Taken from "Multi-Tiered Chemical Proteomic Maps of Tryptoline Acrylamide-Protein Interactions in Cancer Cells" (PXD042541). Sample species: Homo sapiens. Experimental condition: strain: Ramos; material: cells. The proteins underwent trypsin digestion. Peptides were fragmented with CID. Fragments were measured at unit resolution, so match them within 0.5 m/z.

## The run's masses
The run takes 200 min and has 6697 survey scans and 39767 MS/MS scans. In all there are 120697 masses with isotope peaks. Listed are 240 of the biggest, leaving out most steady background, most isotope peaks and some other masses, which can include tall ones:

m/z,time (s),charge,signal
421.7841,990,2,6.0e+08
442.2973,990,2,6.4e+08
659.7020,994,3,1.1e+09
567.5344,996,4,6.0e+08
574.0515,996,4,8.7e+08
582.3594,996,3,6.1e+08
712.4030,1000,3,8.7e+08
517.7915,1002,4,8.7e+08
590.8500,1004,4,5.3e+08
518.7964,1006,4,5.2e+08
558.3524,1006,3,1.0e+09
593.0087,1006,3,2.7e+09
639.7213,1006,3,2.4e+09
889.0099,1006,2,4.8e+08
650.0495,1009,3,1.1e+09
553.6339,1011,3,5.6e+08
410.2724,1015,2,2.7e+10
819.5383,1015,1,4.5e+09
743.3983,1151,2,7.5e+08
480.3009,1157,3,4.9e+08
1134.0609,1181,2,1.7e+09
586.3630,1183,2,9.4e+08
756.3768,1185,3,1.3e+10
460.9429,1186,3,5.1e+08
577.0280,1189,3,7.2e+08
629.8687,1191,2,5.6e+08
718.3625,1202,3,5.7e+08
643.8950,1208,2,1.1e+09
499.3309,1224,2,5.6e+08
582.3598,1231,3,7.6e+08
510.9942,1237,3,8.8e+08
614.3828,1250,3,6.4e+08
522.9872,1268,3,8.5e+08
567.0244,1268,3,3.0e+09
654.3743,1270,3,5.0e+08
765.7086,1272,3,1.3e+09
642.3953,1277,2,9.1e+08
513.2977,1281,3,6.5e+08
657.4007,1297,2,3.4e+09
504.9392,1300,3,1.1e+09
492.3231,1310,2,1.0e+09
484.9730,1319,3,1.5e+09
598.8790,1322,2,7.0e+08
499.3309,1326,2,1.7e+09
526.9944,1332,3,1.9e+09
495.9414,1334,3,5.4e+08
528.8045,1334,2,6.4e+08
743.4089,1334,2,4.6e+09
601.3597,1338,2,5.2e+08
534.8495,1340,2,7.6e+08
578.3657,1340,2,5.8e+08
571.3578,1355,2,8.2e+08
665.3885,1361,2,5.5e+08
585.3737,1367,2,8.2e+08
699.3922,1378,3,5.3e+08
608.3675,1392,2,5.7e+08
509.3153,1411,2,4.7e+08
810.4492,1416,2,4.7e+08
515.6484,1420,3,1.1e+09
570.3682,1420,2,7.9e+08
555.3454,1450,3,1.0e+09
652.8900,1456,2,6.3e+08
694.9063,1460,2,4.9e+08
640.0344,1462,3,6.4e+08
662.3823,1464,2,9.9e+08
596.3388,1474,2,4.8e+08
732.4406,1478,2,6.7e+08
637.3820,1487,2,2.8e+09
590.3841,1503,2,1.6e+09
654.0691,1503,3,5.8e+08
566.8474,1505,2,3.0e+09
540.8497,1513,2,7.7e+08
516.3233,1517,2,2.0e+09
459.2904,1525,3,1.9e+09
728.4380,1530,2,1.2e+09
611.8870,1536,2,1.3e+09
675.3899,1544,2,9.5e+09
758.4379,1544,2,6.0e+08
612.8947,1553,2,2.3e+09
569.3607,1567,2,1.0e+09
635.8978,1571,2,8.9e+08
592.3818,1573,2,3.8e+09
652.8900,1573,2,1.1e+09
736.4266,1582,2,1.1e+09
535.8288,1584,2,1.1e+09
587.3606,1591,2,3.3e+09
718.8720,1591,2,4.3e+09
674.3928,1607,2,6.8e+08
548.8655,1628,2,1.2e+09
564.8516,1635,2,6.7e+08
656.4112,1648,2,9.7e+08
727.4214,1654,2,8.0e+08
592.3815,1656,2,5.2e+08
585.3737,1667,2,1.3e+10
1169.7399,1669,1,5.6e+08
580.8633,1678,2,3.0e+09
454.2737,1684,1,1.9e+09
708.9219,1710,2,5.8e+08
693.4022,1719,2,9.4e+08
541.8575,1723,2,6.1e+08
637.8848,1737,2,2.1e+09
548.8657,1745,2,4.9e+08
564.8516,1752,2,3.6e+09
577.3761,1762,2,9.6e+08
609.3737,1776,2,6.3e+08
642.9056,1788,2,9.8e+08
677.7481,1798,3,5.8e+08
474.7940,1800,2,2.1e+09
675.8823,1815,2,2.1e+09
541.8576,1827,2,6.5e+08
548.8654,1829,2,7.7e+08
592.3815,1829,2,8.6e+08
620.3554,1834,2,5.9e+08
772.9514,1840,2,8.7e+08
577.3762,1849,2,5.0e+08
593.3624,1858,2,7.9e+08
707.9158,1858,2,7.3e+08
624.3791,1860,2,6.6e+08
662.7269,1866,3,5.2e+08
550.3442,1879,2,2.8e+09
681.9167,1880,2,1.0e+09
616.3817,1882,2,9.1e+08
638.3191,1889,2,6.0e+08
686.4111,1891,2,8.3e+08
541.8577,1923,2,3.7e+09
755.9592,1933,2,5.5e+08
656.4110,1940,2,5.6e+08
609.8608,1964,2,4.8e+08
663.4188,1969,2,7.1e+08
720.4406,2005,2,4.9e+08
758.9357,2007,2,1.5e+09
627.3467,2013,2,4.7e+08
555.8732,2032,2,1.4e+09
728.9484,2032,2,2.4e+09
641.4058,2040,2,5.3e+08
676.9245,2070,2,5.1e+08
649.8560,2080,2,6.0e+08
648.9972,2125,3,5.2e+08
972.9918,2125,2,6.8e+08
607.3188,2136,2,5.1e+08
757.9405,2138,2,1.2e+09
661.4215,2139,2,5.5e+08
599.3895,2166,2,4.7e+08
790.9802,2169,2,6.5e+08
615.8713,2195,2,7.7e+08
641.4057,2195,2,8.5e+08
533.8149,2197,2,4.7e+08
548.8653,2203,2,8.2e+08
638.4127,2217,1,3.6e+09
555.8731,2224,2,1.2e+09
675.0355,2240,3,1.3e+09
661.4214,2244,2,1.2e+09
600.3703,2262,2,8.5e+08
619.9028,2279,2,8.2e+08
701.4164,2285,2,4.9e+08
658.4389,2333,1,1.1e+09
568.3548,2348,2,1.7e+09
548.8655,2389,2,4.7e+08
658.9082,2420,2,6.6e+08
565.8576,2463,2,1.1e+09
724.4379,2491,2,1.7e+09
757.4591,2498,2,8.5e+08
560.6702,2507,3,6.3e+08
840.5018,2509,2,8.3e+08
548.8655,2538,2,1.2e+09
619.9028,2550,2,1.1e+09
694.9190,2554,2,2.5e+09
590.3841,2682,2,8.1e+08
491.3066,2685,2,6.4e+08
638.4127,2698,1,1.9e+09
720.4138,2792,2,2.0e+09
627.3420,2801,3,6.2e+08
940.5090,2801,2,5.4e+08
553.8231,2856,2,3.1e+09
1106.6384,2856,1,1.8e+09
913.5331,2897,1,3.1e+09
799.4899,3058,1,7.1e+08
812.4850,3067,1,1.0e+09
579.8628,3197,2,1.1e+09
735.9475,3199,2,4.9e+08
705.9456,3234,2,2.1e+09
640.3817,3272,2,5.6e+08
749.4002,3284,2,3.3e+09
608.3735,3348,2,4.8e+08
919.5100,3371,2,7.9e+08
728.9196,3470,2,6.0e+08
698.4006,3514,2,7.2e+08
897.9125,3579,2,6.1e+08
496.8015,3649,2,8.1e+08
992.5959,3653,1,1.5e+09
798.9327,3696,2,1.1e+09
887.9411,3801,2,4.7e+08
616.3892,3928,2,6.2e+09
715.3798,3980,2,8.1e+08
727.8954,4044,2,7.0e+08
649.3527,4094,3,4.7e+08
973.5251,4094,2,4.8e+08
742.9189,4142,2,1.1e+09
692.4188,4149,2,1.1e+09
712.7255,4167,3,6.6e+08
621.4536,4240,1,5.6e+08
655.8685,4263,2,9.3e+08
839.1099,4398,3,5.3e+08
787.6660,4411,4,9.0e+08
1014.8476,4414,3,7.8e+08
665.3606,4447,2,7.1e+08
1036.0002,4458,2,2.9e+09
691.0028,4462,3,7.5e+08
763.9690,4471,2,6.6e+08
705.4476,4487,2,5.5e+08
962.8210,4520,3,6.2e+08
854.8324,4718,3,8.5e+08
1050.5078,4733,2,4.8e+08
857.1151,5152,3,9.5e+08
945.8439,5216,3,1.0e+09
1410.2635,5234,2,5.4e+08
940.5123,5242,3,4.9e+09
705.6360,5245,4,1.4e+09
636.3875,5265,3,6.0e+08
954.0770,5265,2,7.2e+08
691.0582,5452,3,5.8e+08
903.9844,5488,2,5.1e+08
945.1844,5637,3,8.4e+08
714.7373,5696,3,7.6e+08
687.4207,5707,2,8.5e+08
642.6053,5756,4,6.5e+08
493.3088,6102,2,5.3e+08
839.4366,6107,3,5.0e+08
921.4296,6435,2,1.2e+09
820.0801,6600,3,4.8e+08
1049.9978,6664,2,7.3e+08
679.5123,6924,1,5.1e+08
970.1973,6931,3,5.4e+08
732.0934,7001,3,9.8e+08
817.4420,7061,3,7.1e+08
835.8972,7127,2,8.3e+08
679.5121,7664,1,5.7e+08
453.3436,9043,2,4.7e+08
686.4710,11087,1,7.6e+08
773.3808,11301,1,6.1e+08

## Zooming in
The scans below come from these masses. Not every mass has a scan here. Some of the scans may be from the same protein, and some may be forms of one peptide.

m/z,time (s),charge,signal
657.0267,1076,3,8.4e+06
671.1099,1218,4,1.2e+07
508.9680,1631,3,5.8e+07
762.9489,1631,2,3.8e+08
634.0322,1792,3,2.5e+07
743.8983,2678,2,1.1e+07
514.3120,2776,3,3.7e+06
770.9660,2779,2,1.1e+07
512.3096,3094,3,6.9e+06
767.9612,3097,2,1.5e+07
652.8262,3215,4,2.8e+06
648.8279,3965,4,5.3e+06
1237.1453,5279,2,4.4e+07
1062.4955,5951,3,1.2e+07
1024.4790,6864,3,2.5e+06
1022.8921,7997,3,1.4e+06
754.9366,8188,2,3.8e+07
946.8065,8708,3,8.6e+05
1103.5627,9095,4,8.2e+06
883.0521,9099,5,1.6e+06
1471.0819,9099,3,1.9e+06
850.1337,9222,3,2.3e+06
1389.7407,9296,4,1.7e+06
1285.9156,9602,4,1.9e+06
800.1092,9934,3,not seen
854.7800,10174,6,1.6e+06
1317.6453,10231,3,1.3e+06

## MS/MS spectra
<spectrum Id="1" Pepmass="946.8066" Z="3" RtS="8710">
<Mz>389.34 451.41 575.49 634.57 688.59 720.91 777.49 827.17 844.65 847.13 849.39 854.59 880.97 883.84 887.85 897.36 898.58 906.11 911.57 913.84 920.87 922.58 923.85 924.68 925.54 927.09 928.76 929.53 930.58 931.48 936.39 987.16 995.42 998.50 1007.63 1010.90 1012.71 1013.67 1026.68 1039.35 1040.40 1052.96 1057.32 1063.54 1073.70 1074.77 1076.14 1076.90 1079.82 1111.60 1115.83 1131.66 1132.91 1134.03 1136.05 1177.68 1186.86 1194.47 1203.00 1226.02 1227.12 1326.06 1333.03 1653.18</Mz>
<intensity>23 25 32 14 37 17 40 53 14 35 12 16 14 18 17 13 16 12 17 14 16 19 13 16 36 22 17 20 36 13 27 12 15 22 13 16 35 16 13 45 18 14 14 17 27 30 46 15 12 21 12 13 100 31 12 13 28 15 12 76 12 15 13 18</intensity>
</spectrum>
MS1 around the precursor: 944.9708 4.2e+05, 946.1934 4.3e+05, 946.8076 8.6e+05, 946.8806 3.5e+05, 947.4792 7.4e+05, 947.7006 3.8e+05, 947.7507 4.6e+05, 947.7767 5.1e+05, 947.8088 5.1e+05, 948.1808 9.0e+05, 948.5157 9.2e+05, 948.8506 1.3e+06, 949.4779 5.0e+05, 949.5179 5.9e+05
Putative peptide: [TMTpro]-NC[Carbamidomethyl]ATFNPTDDLVLNDGVLWDVR (prob. 0.90)
From: DDB1- and CUL4-associated factor 1 (DCAF1, Q9Y4B6)
Explained peaks: 1132.91 (b18++) | 1226.02 (b19++) | 827.17 (b12++) | 1076.14 (b17++) | 777.49 (b11++) | 688.59 (y5) | 1012.71 (b6) | 575.49 (y4) | 1186.86 (y10) | 1073.70 (y9) | 389.34 (y3) | 883.84 (b13++) | 1013.67 (b6 M+1) | 898.58 (b5) | 844.65 (y7) | 634.57 (y11-H2O++) | 1026.68 (b16++) | 1333.03 (b21++)

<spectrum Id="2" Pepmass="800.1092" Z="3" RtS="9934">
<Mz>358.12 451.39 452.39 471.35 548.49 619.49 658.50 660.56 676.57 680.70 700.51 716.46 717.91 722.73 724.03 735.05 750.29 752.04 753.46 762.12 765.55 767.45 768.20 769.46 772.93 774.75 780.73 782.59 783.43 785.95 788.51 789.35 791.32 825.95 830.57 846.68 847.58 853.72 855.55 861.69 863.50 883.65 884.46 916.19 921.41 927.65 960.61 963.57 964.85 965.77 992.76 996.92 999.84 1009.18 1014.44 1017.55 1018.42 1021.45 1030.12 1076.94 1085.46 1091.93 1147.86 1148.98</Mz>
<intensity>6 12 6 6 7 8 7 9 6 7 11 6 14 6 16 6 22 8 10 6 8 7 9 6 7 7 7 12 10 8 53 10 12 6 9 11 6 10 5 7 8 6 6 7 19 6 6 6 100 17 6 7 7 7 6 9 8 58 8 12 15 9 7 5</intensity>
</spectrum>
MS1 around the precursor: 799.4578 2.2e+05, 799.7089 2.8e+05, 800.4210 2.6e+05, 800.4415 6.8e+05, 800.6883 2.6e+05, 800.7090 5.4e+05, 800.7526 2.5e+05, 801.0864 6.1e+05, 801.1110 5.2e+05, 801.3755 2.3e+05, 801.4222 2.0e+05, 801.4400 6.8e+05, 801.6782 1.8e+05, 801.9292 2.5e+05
Putative peptide: DNQLSDQVVLNIVEVLPHLPR (prob. 0.90)
From: Protein NLRC5 (NLRC5, Q86WI3)
Explained peaks: 964.85 (y17++) | 1021.45 (y18++) | 750.29 (y13++) | 921.41 (y16++) | 724.03 (y19+++) | 1085.46 (y19++) | 700.51 (y12++) | 619.49 (y5) | 863.50 (y15++) | 471.35 (b4) | 358.12 (b3) | 960.61 (y8)

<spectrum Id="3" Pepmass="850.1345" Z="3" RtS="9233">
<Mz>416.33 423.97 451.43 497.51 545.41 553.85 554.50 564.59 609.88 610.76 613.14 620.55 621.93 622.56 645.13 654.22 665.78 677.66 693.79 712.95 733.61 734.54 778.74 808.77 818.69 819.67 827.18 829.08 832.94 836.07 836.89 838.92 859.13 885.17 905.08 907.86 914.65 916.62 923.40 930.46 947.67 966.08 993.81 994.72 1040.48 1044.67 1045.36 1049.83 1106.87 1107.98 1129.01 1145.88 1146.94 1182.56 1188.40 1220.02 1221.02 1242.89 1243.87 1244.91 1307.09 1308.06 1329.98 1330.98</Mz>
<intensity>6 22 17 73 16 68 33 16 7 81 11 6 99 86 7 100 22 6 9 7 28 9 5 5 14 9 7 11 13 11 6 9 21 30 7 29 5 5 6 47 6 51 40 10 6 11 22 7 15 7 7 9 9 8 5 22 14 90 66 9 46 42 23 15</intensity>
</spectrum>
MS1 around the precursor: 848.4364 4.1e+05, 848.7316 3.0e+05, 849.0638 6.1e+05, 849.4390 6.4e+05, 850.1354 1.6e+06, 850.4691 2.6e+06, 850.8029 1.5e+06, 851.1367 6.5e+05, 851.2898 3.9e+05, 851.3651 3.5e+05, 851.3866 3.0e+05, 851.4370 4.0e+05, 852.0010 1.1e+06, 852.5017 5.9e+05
Putative peptide: [TMTpro]-EADLIFLLSPPTETTAELQR (prob. 0.99)
From: Protein NLRC5 (NLRC5, Q86WI3)
Explained peaks: 654.22 (b9++) | 621.93 (y11++) | 1242.89 (y11) | 610.76 (b8++) | 1243.87 (y11 M+1) | 1307.09 (b9) | 1308.06 (b9 M+1) | 993.81 (b6) | 907.86 (b14-H2O++) | 733.61 (b4) | 1329.98 (y12) | 665.78 (y12++) | 1220.02 (b8) | 545.41 (y4) | 564.59 (y10-H2O++) | 1330.98 (y12 M+1) | 1106.87 (b7) | 818.69 (y7) | 1221.02 (b8 M+1) | 613.14 (y11-H2O++) | 994.72 (b6 M+1) | 734.54 (b4 M+1) | 1145.88 (y10) | 819.67 (y7 M+1) | 693.79 (b10-H2O++) | 1107.98 (b7 M+1) | 416.33 (y3) | 947.67 (y8) | 620.55 (b3) | 778.74 (y14++) | 916.62 (b14++)

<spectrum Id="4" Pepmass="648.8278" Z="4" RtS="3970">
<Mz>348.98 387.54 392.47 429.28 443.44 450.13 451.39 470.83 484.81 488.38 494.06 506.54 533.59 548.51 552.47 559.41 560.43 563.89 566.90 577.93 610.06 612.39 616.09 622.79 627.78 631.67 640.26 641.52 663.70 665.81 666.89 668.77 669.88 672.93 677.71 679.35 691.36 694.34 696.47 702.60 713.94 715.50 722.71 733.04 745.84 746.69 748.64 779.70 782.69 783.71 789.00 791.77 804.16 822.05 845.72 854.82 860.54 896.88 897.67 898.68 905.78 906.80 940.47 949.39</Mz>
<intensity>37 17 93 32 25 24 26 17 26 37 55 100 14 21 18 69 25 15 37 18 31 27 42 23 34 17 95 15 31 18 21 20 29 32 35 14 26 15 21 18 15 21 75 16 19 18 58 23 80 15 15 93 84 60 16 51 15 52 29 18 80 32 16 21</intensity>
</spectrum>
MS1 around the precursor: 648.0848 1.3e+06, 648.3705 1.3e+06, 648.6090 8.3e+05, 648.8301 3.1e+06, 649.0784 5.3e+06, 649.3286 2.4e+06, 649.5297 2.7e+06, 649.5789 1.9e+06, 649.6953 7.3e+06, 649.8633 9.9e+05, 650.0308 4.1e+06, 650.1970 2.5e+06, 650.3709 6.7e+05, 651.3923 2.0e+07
Putative peptide: [TMTpro]-TGPMGHTYGFIDLDSHAEALR (prob. 0.99)
From: RNA-binding protein 6 (RBM6, P78332)
Explained peaks: 791.77 (b12++) | 392.47 (y7++) | 804.16 (y14++) | 905.78 (b14++) | 722.71 (y13++) | 559.41 (y5) | 748.64 (b5) | 494.06 (b7++) | 854.82 (y15++) | 616.09 (y16+++) | 488.38 (y4) | 677.71 (b10++) | 691.36 (b4) | 443.44 (b6++) | 696.47 (y6) | 949.39 (b15++) | 563.89 (y10++)

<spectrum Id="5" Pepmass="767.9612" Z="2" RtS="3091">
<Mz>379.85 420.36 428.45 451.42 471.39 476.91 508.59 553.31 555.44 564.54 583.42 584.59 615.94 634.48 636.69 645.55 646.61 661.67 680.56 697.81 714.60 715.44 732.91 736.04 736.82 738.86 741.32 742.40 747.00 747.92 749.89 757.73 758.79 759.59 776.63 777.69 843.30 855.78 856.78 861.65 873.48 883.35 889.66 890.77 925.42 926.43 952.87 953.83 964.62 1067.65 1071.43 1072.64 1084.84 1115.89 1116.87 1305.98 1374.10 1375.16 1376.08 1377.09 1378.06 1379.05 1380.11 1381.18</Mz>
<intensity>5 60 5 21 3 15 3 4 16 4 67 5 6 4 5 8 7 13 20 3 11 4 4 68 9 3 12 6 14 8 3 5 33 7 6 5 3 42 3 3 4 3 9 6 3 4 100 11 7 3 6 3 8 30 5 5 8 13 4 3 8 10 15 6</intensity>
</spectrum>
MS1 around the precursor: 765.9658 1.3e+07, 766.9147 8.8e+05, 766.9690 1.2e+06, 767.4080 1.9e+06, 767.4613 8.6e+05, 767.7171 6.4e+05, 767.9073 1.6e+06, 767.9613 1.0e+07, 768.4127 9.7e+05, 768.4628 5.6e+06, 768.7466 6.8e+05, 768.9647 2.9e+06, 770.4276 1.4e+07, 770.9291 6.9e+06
Putative peptide: [TMTpro]-DYPPPPLK[TMTpro] (prob. 0.99)
From: RNA-binding protein 6 (RBM6, P78332)
Explained peaks: 952.87 (y6) | 583.42 (b2) | 420.36 (b1) | 855.78 (y5) | 758.79 (y4) | 1115.89 (y7) | 451.42 (y1) | 680.56 (b3) | 555.44 (a2) | 476.91 (y6++) | 661.67 (y3) | 953.83 (y6 M+1) | 1084.84 (b7) | 428.45 (y5++) | 584.59 (b2 M+1) | 1116.87 (y7 M+1) | 564.54 (y2)

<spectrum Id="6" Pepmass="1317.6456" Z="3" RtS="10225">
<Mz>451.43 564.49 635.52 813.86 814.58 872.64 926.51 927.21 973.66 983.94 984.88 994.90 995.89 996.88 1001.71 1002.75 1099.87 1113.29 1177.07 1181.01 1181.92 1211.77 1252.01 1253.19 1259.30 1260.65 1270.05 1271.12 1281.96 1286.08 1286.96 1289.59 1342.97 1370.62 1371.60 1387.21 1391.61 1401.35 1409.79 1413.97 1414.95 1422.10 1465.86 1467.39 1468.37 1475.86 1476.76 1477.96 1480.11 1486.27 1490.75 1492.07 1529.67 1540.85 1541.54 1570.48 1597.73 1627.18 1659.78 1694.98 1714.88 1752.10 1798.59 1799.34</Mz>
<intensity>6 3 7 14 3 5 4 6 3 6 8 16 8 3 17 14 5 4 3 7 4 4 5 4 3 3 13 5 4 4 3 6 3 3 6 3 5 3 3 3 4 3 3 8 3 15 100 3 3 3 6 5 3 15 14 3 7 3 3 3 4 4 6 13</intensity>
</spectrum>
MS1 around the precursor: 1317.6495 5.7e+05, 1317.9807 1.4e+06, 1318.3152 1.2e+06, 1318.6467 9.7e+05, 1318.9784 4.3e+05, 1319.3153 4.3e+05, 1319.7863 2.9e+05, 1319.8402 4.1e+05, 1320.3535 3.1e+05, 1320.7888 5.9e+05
Putative peptide: GWIPASFLEPLDSPDETEDPEPNYAGEPYVAIK[TMTpro] (prob. 0.90)
From: Putative neutrophil cytosol factor 1B (NCF1B, A6NI72) (or a close relative)
Explained peaks: 1001.71 (b9) | 994.90 (y6) | 1475.86 (y24++) | 813.86 (y12++ or b15++) | 1270.05 (y20++) | 995.89 (y6 M+1) | 635.52 (y3) | 1181.01 (y8) | 451.43 (y1) | 1252.01 (y9) | 872.64 (b8) | 1181.92 (y8 M+1) | 1211.77 (b11) | 1253.19 (y9 M+1) | 564.49 (y2) | 1413.97 (b13)

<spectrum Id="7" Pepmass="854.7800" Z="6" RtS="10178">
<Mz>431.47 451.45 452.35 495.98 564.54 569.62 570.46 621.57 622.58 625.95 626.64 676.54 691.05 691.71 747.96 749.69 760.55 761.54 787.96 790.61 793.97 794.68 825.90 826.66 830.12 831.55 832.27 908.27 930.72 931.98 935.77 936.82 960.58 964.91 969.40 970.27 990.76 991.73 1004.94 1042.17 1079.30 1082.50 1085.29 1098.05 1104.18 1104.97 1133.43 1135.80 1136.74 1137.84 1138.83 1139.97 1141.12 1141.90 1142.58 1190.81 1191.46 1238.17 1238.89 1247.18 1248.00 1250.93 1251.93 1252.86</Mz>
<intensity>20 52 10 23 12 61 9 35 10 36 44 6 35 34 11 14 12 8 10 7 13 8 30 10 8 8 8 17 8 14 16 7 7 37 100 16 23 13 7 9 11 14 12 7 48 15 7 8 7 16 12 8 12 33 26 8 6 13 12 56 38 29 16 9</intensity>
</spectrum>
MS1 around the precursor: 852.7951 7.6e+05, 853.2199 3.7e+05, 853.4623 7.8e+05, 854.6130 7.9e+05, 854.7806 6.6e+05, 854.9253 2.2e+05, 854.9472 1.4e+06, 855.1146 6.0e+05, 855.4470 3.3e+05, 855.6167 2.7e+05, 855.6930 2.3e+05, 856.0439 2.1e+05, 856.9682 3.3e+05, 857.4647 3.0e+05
Putative peptide: [TMTpro]-ELENAEFIPMPDSPSPLSAAFSESEK[TMTpro]DTLPYEELQGLK[TMTpro] isolated at M+2 (prob. 0.90)
From: Serine/threonine-protein kinase Nek9 (NEK9, Q8TD19)
Explained peaks: 451.45 (y1) | 621.57 (y3) | 691.05 (y9++) | 1250.93 (b8) | 990.76 (b6) | 1137.84 (b7) | 1251.93 (b8 M+1) | 931.98 (y19+++) | 749.69 (y4) | 1138.83 (b7 M+1) | 564.54 (y2) | 622.58 (y3 M+1) | 452.35 (y1 M+1) | 790.61 (b4) | 676.54 (b3)

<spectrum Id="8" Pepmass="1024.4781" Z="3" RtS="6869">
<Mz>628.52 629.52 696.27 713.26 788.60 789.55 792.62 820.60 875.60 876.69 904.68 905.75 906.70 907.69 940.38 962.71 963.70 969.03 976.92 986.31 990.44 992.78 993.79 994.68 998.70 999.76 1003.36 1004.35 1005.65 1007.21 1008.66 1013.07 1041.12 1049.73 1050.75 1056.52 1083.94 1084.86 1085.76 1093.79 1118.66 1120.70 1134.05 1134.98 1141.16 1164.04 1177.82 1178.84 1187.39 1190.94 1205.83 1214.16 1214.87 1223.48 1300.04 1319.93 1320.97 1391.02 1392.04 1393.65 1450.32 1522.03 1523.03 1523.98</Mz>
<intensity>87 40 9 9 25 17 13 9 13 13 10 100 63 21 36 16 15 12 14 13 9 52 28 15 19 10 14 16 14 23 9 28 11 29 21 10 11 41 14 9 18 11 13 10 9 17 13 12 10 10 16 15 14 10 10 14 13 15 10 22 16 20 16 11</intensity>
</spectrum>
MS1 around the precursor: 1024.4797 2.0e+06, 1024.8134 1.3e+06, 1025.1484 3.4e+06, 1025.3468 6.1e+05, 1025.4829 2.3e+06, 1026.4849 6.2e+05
Putative peptide: [TMTpro]-GMEGLISPTEAMGNSN[Deamidated]GASSSC[Carbamidomethyl]PGWLR (prob. 0.70); alternatively [TMTpro]-GMEGLISPTEAMGN[Deamidated]SNGASSSC[Carbamidomethyl]PGWLR (prob. 0.15)
The doubt is over which residue is modified.
From: Serine/threonine-protein kinase Nek9 (NEK9, Q8TD19)
Explained peaks (top candidate): 905.75 (b6) | 628.52 (y5) | 906.70 (b6 M+1) | 992.78 (b7) | 629.52 (y5 M+1) | 1049.73 (y9) | 993.79 (b7 M+1) | 788.60 (y6) | 1050.75 (y9 M+1) | 1522.03 (b12) | 1523.03 (b12 M+1) | 962.71 (y8) | 1391.02 (b11) | 1319.93 (b10) | 1003.36 (b18-H2O++) | 976.92 (b17++) | 875.60 (y7) | 1177.82 (y11) | 1320.97 (b10 M+1) | 792.62 (b5) | 1178.84 (y11 M+1) | 1120.70 (y10) | 1392.04 (b11 M+1) | 1300.04 (b24++) | 1190.94 (b9)

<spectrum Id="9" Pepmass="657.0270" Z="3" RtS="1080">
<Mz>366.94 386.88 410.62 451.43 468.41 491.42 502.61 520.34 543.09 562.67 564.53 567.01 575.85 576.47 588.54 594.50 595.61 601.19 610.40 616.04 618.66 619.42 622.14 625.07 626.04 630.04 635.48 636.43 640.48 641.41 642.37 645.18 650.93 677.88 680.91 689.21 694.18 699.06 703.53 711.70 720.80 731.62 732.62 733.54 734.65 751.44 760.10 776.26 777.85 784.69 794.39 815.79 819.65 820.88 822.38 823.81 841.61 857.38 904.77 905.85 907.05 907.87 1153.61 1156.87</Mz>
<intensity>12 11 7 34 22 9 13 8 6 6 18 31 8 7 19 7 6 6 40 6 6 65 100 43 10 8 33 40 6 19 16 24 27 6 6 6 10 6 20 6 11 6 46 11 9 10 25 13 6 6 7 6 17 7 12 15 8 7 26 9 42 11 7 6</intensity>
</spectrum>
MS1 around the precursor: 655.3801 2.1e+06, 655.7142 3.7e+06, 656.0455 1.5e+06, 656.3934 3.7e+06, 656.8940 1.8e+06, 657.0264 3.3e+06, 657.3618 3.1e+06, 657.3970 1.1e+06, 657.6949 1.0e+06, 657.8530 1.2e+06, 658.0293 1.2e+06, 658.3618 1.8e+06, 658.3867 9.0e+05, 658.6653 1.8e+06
Putative peptide: [TMTpro]-SDHGAYSQSPAIK[TMTpro] (prob. 0.99)
From: DDB1- and CUL4-associated factor 1 (DCAF1, Q9Y4B6)
Explained peaks: 619.42 (b9++) | 732.62 (y4) | 610.40 (b9-H2O++) | 451.43 (y1) | 635.48 (y3) | 567.01 (b8-H2O++) | 760.10 (b12++) | 468.41 (b6++) | 703.53 (b11++) | 564.53 (y2) | 819.65 (y5) | 366.94 (y4++) | 386.88 (b5++) | 733.54 (y4 M+1) | 575.85 (b8++) | 410.62 (y5++)

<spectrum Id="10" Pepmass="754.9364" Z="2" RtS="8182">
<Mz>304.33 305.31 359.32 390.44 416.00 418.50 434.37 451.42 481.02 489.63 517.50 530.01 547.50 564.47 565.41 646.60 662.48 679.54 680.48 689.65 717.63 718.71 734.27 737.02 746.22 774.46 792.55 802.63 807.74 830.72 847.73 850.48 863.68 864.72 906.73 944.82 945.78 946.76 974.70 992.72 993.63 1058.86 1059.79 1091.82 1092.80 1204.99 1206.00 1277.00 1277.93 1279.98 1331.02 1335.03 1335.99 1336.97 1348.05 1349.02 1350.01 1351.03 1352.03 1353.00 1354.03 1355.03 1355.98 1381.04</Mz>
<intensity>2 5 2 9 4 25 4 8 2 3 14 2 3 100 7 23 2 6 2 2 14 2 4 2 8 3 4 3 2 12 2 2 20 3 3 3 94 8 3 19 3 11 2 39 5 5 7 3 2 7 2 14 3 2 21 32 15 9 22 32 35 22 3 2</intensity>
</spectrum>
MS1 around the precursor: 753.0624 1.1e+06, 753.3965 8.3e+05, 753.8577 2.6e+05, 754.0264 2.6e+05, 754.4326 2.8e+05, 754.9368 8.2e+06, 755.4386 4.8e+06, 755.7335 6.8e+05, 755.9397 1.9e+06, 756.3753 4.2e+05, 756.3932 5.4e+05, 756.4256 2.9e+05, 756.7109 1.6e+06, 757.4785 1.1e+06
Putative peptide: [TMTpro]-LVEALDLFER (prob. 0.99)
From: Pentatricopeptide repeat-containing protein 1, mitochondrial (PTCD1, O75127)
Explained peaks: 564.47 (y4) | 945.78 (b6) | 1091.82 (y9) | 418.50 (b1) | 646.60 (b3) | 863.68 (y7) | 992.72 (y8) | 517.50 (b2) | 717.63 (b4) | 1335.03 (b9) | 830.72 (b5) | 1058.86 (b7) | 390.44 (a1) | 946.76 (b6 M+1) | 451.42 (y3) | 746.22 (precursor-H2O++) | 1206.00 (b8) | 565.41 (y4 M+1) | 679.54 (y5) | 1092.80 (y9 M+1) | 792.55 (y6) | 434.37 (y3-NH3) | 547.50 (y4-NH3) | 864.72 (y7 M+1) | 993.63 (y8 M+1) | 489.63 (a2) | 974.70 (y8-H2O) | 802.63 (a5) | 1335.99 (b9 M+1) | 680.48 (y5 M+1) | 304.33 (y2) | 689.65 (a4) | 1059.79 (b7 M+1) | 662.48 (y5-NH3) | 718.71 (b4 M+1)

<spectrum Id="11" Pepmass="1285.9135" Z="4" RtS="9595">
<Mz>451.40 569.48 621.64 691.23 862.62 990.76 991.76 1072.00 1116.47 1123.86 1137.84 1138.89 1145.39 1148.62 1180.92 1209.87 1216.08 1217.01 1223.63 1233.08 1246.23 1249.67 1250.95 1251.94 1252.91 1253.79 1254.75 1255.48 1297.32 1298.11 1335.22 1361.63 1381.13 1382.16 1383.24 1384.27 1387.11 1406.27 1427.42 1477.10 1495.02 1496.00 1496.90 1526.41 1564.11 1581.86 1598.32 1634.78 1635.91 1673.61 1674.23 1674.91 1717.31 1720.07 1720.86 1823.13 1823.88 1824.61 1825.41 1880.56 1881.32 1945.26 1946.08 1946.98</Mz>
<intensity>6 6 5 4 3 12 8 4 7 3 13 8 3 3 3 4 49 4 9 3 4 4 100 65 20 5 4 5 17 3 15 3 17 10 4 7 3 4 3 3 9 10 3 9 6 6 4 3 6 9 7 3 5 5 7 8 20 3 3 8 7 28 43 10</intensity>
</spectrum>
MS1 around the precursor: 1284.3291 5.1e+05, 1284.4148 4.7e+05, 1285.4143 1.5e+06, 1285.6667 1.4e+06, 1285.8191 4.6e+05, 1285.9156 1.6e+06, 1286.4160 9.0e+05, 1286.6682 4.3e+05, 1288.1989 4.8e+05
Putative peptide: [TMTpro]-ELENAEFIPM[Oxidation]PDSPSPLSAAFSESEK[TMTpro]DTLPYEELQGLK[TMTpro] isolated at M+3 (prob. 0.50); alternatively [TMTpro]-ELEN[Deamidated]AEFIPM[Oxidation]PDSPSPLSAAFSESEK[TMTpro]DTLPYEELQGLK[TMTpro] isolated at M+2 (prob. 0.15); alternatively [TMTpro]-ELENAEFIPM[Oxidation]PDSPSPLSAAFSESEK[TMTpro]DTLPYEELQ[Deamidated]GLK[TMTpro] isolated at M+2 (prob. 0.15)
A deamidated peptide is hard to tell from a heavier isotope of the unmodified one.
From: Serine/threonine-protein kinase Nek9 (NEK9, Q8TD19), if the peptide is right
Explained peaks (top candidate): 1250.95 (b8) | 1251.94 (b8 M+1) | 1381.13 (y9) | 1137.84 (b7) | 990.76 (b6) | 1496.00 (b10 M+1) | 1382.16 (y9 M+1) | 1495.02 (b10) | 1138.89 (b7 M+1) | 451.40 (y1) | 621.64 (y3) | 691.23 (y9++) | 1072.00 (y13++) | 1361.63 (y18++) | 862.62 (y5)

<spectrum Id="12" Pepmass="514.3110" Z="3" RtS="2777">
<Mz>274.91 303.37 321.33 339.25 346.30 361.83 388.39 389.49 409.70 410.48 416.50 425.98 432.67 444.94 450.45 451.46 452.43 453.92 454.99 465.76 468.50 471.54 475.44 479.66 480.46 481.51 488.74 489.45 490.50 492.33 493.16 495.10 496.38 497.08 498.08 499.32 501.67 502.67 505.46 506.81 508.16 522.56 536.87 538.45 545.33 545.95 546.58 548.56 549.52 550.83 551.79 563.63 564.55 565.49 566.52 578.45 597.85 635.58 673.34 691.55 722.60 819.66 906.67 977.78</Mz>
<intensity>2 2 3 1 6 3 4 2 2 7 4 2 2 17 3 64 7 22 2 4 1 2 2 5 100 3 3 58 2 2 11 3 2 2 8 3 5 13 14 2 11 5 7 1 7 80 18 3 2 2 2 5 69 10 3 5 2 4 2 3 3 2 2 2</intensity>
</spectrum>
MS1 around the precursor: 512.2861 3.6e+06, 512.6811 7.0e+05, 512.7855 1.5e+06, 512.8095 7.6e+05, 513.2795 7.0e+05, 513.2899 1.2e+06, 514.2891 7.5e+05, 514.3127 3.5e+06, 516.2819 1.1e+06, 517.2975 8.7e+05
Putative peptide: [TMTpro]-DSALQSALK[TMTpro] (prob. 0.99)
From: Pentatricopeptide repeat-containing protein 1, mitochondrial (PTCD1, O75127)
Explained peaks: 480.46 (b7-H2O++) | 545.95 (b8++) | 564.55 (y2) | 451.46 (y1) | 489.45 (b7++) | 453.92 (b6++) | 444.94 (b6-H2O++) | 565.49 (y2 M+1) | 452.43 (y1 M+1) | 410.48 (b5++) | 578.45 (b3) | 635.58 (y3) | 691.55 (b4) | 361.83 (y4++) | 722.60 (y4) | 425.98 (y5++) | 906.67 (b6)

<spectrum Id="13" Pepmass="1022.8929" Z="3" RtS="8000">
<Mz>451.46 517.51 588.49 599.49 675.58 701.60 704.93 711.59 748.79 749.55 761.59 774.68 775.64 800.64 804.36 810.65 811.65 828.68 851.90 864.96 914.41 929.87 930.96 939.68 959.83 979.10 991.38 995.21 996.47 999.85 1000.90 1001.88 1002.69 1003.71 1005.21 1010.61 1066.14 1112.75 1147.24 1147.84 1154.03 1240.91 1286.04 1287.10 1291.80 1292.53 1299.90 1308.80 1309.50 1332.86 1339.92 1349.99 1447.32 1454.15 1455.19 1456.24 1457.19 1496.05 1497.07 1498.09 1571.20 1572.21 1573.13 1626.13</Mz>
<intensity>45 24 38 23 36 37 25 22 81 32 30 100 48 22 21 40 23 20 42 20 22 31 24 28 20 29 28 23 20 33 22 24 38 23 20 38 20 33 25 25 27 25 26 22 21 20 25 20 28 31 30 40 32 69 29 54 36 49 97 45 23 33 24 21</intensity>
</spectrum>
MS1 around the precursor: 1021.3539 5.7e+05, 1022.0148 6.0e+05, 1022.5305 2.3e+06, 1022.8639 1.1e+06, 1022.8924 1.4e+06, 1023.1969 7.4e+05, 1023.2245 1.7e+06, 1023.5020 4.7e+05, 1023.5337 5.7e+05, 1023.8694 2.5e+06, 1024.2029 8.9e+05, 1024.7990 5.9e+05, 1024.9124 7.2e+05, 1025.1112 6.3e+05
Putative peptide: [TMTpro]-AYTAVEGDEVSLLEGEAVEVIHK[TMTpro] (prob. 0.99)
From: Putative neutrophil cytosol factor 1B (NCF1B, A6NI72) (or a close relative)
Explained peaks: 451.46 (y1) | 810.65 (b5) | 588.49 (y2) | 701.60 (y3) | 929.87 (y5) | 1339.92 (b10) | 761.59 (b12-H2O++) | 939.68 (b6) | 1299.90 (b22-H2O++) | 704.93 (b11-H2O++) | 811.65 (b5 M+1) | 914.41 (y14++) | 711.59 (b4) | 800.64 (y4) | 864.96 (y13++) | 1308.80 (b22++)

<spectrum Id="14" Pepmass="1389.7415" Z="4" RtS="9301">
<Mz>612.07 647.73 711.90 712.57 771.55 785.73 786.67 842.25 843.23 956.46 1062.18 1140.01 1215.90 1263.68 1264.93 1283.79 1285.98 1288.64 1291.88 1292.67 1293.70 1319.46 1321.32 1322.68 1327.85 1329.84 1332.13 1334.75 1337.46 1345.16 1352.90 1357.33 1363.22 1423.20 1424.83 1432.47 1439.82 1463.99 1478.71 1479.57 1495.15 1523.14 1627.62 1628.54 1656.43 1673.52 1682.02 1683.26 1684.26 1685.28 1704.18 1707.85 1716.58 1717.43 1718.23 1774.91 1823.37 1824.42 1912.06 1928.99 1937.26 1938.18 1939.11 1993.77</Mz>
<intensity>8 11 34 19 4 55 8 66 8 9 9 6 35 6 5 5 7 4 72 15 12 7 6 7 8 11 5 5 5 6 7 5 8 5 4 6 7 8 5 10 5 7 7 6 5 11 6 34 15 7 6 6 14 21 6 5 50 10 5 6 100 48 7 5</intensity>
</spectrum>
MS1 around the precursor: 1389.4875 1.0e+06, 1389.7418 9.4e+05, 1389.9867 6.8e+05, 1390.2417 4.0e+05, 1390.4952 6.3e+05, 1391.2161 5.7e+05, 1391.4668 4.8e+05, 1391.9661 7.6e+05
Putative peptide: unassigned

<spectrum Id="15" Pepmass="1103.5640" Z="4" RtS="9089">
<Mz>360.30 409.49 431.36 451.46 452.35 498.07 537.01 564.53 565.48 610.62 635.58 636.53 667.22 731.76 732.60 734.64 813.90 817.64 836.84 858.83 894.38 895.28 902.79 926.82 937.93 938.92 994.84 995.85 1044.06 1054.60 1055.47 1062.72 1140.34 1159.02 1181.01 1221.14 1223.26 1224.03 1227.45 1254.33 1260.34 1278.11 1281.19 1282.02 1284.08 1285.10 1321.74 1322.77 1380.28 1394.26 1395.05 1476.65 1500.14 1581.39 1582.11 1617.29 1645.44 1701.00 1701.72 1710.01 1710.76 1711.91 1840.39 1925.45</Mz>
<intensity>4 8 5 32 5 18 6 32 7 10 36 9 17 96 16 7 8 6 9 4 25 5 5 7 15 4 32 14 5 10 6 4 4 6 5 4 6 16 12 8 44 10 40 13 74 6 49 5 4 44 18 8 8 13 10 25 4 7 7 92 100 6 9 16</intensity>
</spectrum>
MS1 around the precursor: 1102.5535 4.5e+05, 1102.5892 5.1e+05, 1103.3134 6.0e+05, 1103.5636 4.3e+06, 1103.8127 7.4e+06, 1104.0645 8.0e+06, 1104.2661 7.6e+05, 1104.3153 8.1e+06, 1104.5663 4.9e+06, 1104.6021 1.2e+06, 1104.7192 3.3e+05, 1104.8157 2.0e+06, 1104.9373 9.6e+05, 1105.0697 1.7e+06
Compared with scan 6, this peptide measures about 460.31 Da heavier. Shared peaks include that scan's y1, y2, y3, y6 and y8.
Putative peptide: [TMTpro]-RGWIPASFLEPLDSPDETEDPEPNYAGEPYVAIK[TMTpro] (prob. 0.99)
From: Putative neutrophil cytosol factor 1B (NCF1B, A6NI72) (or a close relative)
Explained peaks: 731.76 (b10++) | 635.58 (y3) | 451.46 (y1) | 564.53 (y2) | 994.84 (y6) | 894.38 (b13++) | 498.07 (y6++) | 667.22 (b9++) | 937.93 (b14++) | 995.85 (y6 M+1) | 610.62 (b8++) | 1054.60 (b7-H2O) | 836.84 (b12++) | 636.53 (y3 M+1) | 813.90 (y12++) | 409.49 (b4++) | 926.82 (y14++) | 734.64 (y4) | 565.48 (y2 M+1) | 537.01 (b7++) | 1055.47 (b7-H2O M+1) | 817.64 (b4) | 1223.26 (b19++) | 1159.02 (b18++) | 452.35 (y1 M+1) | 1181.01 (y8) | 1221.14 (y19++)

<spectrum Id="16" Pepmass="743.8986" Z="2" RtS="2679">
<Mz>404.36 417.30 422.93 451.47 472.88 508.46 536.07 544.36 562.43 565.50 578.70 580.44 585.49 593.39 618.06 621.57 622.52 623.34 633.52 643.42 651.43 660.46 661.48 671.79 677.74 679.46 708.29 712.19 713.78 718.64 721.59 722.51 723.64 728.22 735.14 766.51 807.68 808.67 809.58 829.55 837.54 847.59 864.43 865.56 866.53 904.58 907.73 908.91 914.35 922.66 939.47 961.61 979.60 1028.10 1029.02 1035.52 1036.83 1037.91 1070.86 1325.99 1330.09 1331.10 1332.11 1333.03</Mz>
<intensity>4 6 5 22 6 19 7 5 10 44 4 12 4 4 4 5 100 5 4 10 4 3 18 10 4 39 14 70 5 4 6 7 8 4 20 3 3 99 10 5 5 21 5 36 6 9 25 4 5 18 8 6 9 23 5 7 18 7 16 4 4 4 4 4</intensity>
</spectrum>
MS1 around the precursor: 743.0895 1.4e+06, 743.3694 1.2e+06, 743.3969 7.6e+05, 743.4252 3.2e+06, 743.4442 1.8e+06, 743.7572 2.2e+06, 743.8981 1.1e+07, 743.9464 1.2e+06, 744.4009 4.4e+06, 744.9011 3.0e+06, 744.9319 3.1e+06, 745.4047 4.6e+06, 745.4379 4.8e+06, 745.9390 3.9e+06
Putative peptide: TSEVYVWGGGK[TMTpro] (prob. 0.99)
From: Serine/threonine-protein kinase Nek9 (NEK9, Q8TD19)
Explained peaks: 622.52 (y4) | 808.67 (y5) | 565.50 (y3) | 679.46 (b6) | 865.56 (b7) | 907.73 (y6) | 451.47 (y1) | 847.59 (b7-H2O) | 735.14 (precursor-H2O++) | 508.46 (y2) | 922.66 (b8) | 661.48 (b6-H2O) | 1070.86 (y7) | 580.44 (b5) | 809.58 (y5 M+1) | 562.43 (b5-H2O) | 904.58 (b8-H2O) | 979.60 (b9) | 536.07 (y7++) | 417.30 (b4) | 961.61 (b9-H2O) | 866.53 (b7 M+1) | 623.34 (y4 M+1) | 837.54 (a7) | 585.49 (y8++) | 651.43 (a6) | 908.91 (y6 M+1)

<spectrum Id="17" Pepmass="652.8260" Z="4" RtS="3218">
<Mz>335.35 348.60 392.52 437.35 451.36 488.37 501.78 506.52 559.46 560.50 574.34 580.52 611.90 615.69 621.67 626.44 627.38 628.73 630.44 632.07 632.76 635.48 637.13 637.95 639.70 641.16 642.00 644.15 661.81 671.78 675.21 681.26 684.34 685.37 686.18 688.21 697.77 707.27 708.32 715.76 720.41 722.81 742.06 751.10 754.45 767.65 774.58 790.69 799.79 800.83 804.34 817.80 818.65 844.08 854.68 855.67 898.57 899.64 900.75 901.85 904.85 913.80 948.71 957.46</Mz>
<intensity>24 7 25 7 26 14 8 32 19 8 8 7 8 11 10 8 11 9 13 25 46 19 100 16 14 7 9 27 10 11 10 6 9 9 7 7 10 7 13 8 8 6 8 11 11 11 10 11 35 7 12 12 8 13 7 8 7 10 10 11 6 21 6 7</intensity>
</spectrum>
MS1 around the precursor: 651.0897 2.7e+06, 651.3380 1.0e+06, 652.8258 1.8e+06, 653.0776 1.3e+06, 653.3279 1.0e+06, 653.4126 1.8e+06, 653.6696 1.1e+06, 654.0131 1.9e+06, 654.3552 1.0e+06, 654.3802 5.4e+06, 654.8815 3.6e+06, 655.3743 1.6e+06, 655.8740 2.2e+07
Compared with scan 4, the neutral mass is about 15.99 Da heavier. Recurring here: scan 4's y4, y5, y7++, y13++, y14++ and y15++. Moved by the same mass, divided by the ion's charge: scan 4's b6++ to 451.36, b12++ to 799.79, b14++ to 913.80.
Putative peptide: [TMTpro]-TGPM[Oxidation]GHTYGFIDLDSHAEALR (prob. 0.99)
From: RNA-binding protein 6 (RBM6, P78332)
Explained peaks: 799.79 (b12++) | 506.52 (y9++) | 451.36 (b6++) | 392.52 (y7++) | 913.80 (b14++) | 559.46 (y5) | 488.37 (y4) | 804.34 (y14++) | 790.69 (b12-H2O++) | 742.06 (b11++) | 854.68 (y15++) | 898.57 (y8) | 722.81 (y13++)

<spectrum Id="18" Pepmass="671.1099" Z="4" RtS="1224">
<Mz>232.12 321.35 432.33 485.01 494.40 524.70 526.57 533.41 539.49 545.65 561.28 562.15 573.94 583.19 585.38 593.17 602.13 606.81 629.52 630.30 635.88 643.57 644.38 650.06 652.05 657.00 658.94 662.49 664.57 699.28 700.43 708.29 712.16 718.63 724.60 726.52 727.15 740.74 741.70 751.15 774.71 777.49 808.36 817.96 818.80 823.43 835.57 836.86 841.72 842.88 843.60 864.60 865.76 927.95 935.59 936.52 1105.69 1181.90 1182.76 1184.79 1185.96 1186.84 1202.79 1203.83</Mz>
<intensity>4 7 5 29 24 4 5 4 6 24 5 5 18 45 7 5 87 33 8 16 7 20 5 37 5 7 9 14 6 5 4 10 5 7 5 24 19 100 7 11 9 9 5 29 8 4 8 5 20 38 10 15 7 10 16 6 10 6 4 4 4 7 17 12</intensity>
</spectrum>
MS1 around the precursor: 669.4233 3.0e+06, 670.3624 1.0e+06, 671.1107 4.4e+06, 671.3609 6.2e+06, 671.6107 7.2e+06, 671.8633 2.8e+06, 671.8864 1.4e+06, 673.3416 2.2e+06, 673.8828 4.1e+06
Putative peptide: [TMTpro]-K[TMTpro]GTGLGYGHPGLASSEEAEGR (prob. 0.99)
From: RNA-binding protein 6 (RBM6, P78332)
Explained peaks: 740.74 (b9++) | 602.13 (y12++) | 583.19 (b12+++) | 606.81 (b13+++) | 545.65 (b11+++) | 1202.79 (y12) | 935.59 (y9) | 864.60 (y8) | 1203.83 (y12 M+1) | 751.15 (b17+++) | 1105.69 (y11) | 777.49 (y7) | 774.71 (b18+++) | 936.52 (y9 M+1) | 562.15 (b6++) | 432.33 (y4) | 699.28 (y14++) | 561.28 (y5) | 232.12 (y2)

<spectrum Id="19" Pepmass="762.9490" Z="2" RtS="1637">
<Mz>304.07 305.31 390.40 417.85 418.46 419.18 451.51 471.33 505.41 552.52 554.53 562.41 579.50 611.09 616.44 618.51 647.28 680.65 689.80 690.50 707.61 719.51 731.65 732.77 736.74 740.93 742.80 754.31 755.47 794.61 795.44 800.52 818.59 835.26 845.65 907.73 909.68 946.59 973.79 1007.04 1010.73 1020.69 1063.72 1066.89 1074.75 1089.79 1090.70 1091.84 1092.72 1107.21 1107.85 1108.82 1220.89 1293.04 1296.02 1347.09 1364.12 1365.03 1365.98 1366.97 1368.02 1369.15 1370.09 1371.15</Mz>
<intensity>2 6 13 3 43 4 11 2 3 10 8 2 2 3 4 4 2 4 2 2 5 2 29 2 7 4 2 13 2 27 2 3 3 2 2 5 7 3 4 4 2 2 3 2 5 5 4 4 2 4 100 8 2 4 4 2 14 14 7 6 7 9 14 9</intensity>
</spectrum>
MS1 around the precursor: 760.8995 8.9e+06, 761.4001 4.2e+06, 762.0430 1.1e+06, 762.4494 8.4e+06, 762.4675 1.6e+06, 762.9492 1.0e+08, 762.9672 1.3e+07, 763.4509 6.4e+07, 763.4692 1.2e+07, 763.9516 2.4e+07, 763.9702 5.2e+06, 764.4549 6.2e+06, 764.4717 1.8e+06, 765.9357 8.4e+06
Putative peptide: [TMTpro]-LPTDNQTK[TMTpro] (prob. 0.99)
From: Putative neutrophil cytosol factor 1B (NCF1B, A6NI72) (or a close relative)
Explained peaks: 1107.85 (y7) | 418.46 (b1) | 731.65 (b4) | 794.61 (y4) | 754.31 (precursor-H2O++) | 390.40 (a1) | 451.51 (y1) | 552.52 (y2) | 554.53 (y7++) | 1108.82 (y7 M+1) | 909.68 (y5) | 1089.79 (y7-H2O) | 1074.75 (b7) | 973.79 (b6) | 680.65 (y3) | 616.44 (b3) | 732.77 (b4 M+1) | 845.65 (b5) | 795.44 (y4 M+1)

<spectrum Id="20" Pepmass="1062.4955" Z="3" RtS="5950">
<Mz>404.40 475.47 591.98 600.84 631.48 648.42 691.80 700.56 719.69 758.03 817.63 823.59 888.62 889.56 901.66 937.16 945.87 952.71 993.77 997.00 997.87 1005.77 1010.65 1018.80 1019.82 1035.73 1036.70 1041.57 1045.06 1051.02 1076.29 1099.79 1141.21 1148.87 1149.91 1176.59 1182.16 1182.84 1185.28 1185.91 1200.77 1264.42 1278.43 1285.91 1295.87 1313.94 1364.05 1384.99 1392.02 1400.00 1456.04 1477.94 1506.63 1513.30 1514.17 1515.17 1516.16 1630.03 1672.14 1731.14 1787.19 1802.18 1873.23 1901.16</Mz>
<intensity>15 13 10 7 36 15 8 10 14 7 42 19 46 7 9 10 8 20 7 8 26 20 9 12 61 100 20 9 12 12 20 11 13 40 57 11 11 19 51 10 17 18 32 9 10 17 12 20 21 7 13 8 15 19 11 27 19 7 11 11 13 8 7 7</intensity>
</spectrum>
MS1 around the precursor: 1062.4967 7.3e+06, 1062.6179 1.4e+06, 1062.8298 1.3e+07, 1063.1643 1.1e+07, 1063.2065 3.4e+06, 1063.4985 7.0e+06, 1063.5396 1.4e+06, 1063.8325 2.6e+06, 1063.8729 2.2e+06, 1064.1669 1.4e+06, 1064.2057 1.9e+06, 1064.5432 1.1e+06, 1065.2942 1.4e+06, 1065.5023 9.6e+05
Putative peptide: [TMTpro]-VSC[Carbamidomethyl]GDEFTIAATDDNHIFAWGNGGNGR (prob. 0.99)
From: Serine/threonine-protein kinase Nek9 (NEK9, Q8TD19)
Explained peaks: 1035.73 (y10) | 1019.82 (b16++) | 1149.91 (b18++) | 1185.28 (b19++) | 888.62 (y9) | 817.63 (y8) | 1148.87 (y11) | 631.48 (y7) | 1278.43 (b20++) | 1392.02 (y26++) | 952.71 (b6) | 1036.70 (y10 M+1) | 1384.99 (b10) | 1076.29 (b17++) | 823.59 (b5) | 1313.94 (b9) | 1200.77 (b8) | 404.40 (b1) | 1506.63 (b26++) | 1787.19 (b14) | 1456.04 (b11) | 1364.05 (b22++) | 1099.79 (b7) | 1672.14 (b13) | 1731.14 (y16) | 1182.16 (y22++) | 1295.87 (b9-H2O) | 700.56 (y13++) | 937.16 (y18++) | 1010.65 (b16-H2O++) | 1285.91 (y12 or a9) | 901.66 (y17++) | 1477.94 (b25++) | 1802.18 (y17) | 1873.23 (y18) | 758.03 (y14++) | 889.56 (y9 M+1) | 1400.00 (y13) | 1630.03 (y15) | 993.77 (y19++) | 1901.16 (b15)

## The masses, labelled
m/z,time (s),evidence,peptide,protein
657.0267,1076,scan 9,[TMTpro]-SDHGAYSQSPAIK[TMTpro],DCAF1
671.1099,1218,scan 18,[TMTpro]-K[TMTpro]GTGLGYGHPGLASSEEAEGR,RBM6
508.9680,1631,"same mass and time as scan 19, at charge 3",[TMTpro]-LPTDNQTK[TMTpro],NCF1B (or a close relative)
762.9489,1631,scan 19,[TMTpro]-LPTDNQTK[TMTpro],NCF1B (or a close relative)
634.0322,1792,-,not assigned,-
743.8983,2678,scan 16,TSEVYVWGGGK[TMTpro],NEK9
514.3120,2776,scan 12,[TMTpro]-DSALQSALK[TMTpro],PTCD1
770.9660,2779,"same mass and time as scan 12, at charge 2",[TMTpro]-DSALQSALK[TMTpro],PTCD1
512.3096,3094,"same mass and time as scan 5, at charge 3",[TMTpro]-DYPPPPLK[TMTpro],RBM6
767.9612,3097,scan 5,[TMTpro]-DYPPPPLK[TMTpro],RBM6
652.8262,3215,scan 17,[TMTpro]-TGPM[Oxidation]GHTYGFIDLDSHAEALR,RBM6
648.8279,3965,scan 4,[TMTpro]-TGPMGHTYGFIDLDSHAEALR,RBM6
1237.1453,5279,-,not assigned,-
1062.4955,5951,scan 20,[TMTpro]-VSC[Carbamidomethyl]GDEFTIAATDDNHIFAWGNGGNGR,NEK9
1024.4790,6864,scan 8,[TMTpro]-GMEGLISPTEAMGNSN[Deamidated]GASSSC[Carbamidomethyl]PGWLR (site uncertain),NEK9
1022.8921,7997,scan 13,[TMTpro]-AYTAVEGDEVSLLEGEAVEVIHK[TMTpro],NCF1B (or a close relative)
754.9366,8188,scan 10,[TMTpro]-LVEALDLFER,PTCD1
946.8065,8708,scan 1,[TMTpro]-NC[Carbamidomethyl]ATFNPTDDLVLNDGVLWDVR,DCAF1
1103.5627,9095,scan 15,[TMTpro]-RGWIPASFLEPLDSPDETEDPEPNYAGEPYVAIK[TMTpro],NCF1B (or a close relative)
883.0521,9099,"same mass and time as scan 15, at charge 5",[TMTpro]-RGWIPASFLEPLDSPDETEDPEPNYAGEPYVAIK[TMTpro],NCF1B (or a close relative)
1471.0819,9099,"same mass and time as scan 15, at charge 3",[TMTpro]-RGWIPASFLEPLDSPDETEDPEPNYAGEPYVAIK[TMTpro],NCF1B (or a close relative)
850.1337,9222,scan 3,[TMTpro]-EADLIFLLSPPTETTAELQR,NLRC5
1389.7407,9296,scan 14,not assigned,-
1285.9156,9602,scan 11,[TMTpro]-ELENAEFIPM[Oxidation]PDSPSPLSAAFSESEK[TMTpro]DTLPYEELQGLK[TMTpro] isolated at M+3 (only a guess),"NEK9, if the peptide is right"
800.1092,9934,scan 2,DNQLSDQVVLNIVEVLPHLPR,NLRC5
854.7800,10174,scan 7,[TMTpro]-ELENAEFIPMPDSPSPLSAAFSESEK[TMTpro]DTLPYEELQGLK[TMTpro] isolated at M+2,NEK9
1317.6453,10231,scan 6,GWIPASFLEPLDSPDETEDPEPNYAGEPYVAIK[TMTpro],NCF1B (or a close relative)

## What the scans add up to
- Scans 1 and 9: 2 peptides of DDB1- and CUL4-associated factor 1 (DCAF1, Q9Y4B6). These scans cover residues 979-991 and 1226-1247 of its 1507 residues.
- Scans 2 and 3: 2 peptides of Protein NLRC5 (NLRC5, Q86WI3). These scans cover residues 751-771 and 807-826 of its 1866 residues.
- Scans 4, 5, 17 and 18: 3 peptides of RNA-binding protein 6 (RBM6, P78332). These scans cover residues 29-36, 694-714 and 1066-1086 of its 1123 residues.
- Scans 6, 13, 15 and 19: 4 peptides of Putative neutrophil cytosol factor 1B (NCF1B, A6NI72). These scans cover residues 128-135 and 203-259 of its 391 residues. Each could also come from a close relative.
- Scans 7, 8, 16 and 20: 4 peptides of Serine/threonine-protein kinase Nek9 (NEK9, Q8TD19). These scans cover residues 346-356, 655-681, 787-813 and 815-852 of its 979 residues. Scan 11 may belong here too.
- Scans 10 and 12: 2 peptides of Pentatricopeptide repeat-containing protein 1, mitochondrial (PTCD1, O75127). These scans cover residues 152-161 and 225-233 of its 700 residues.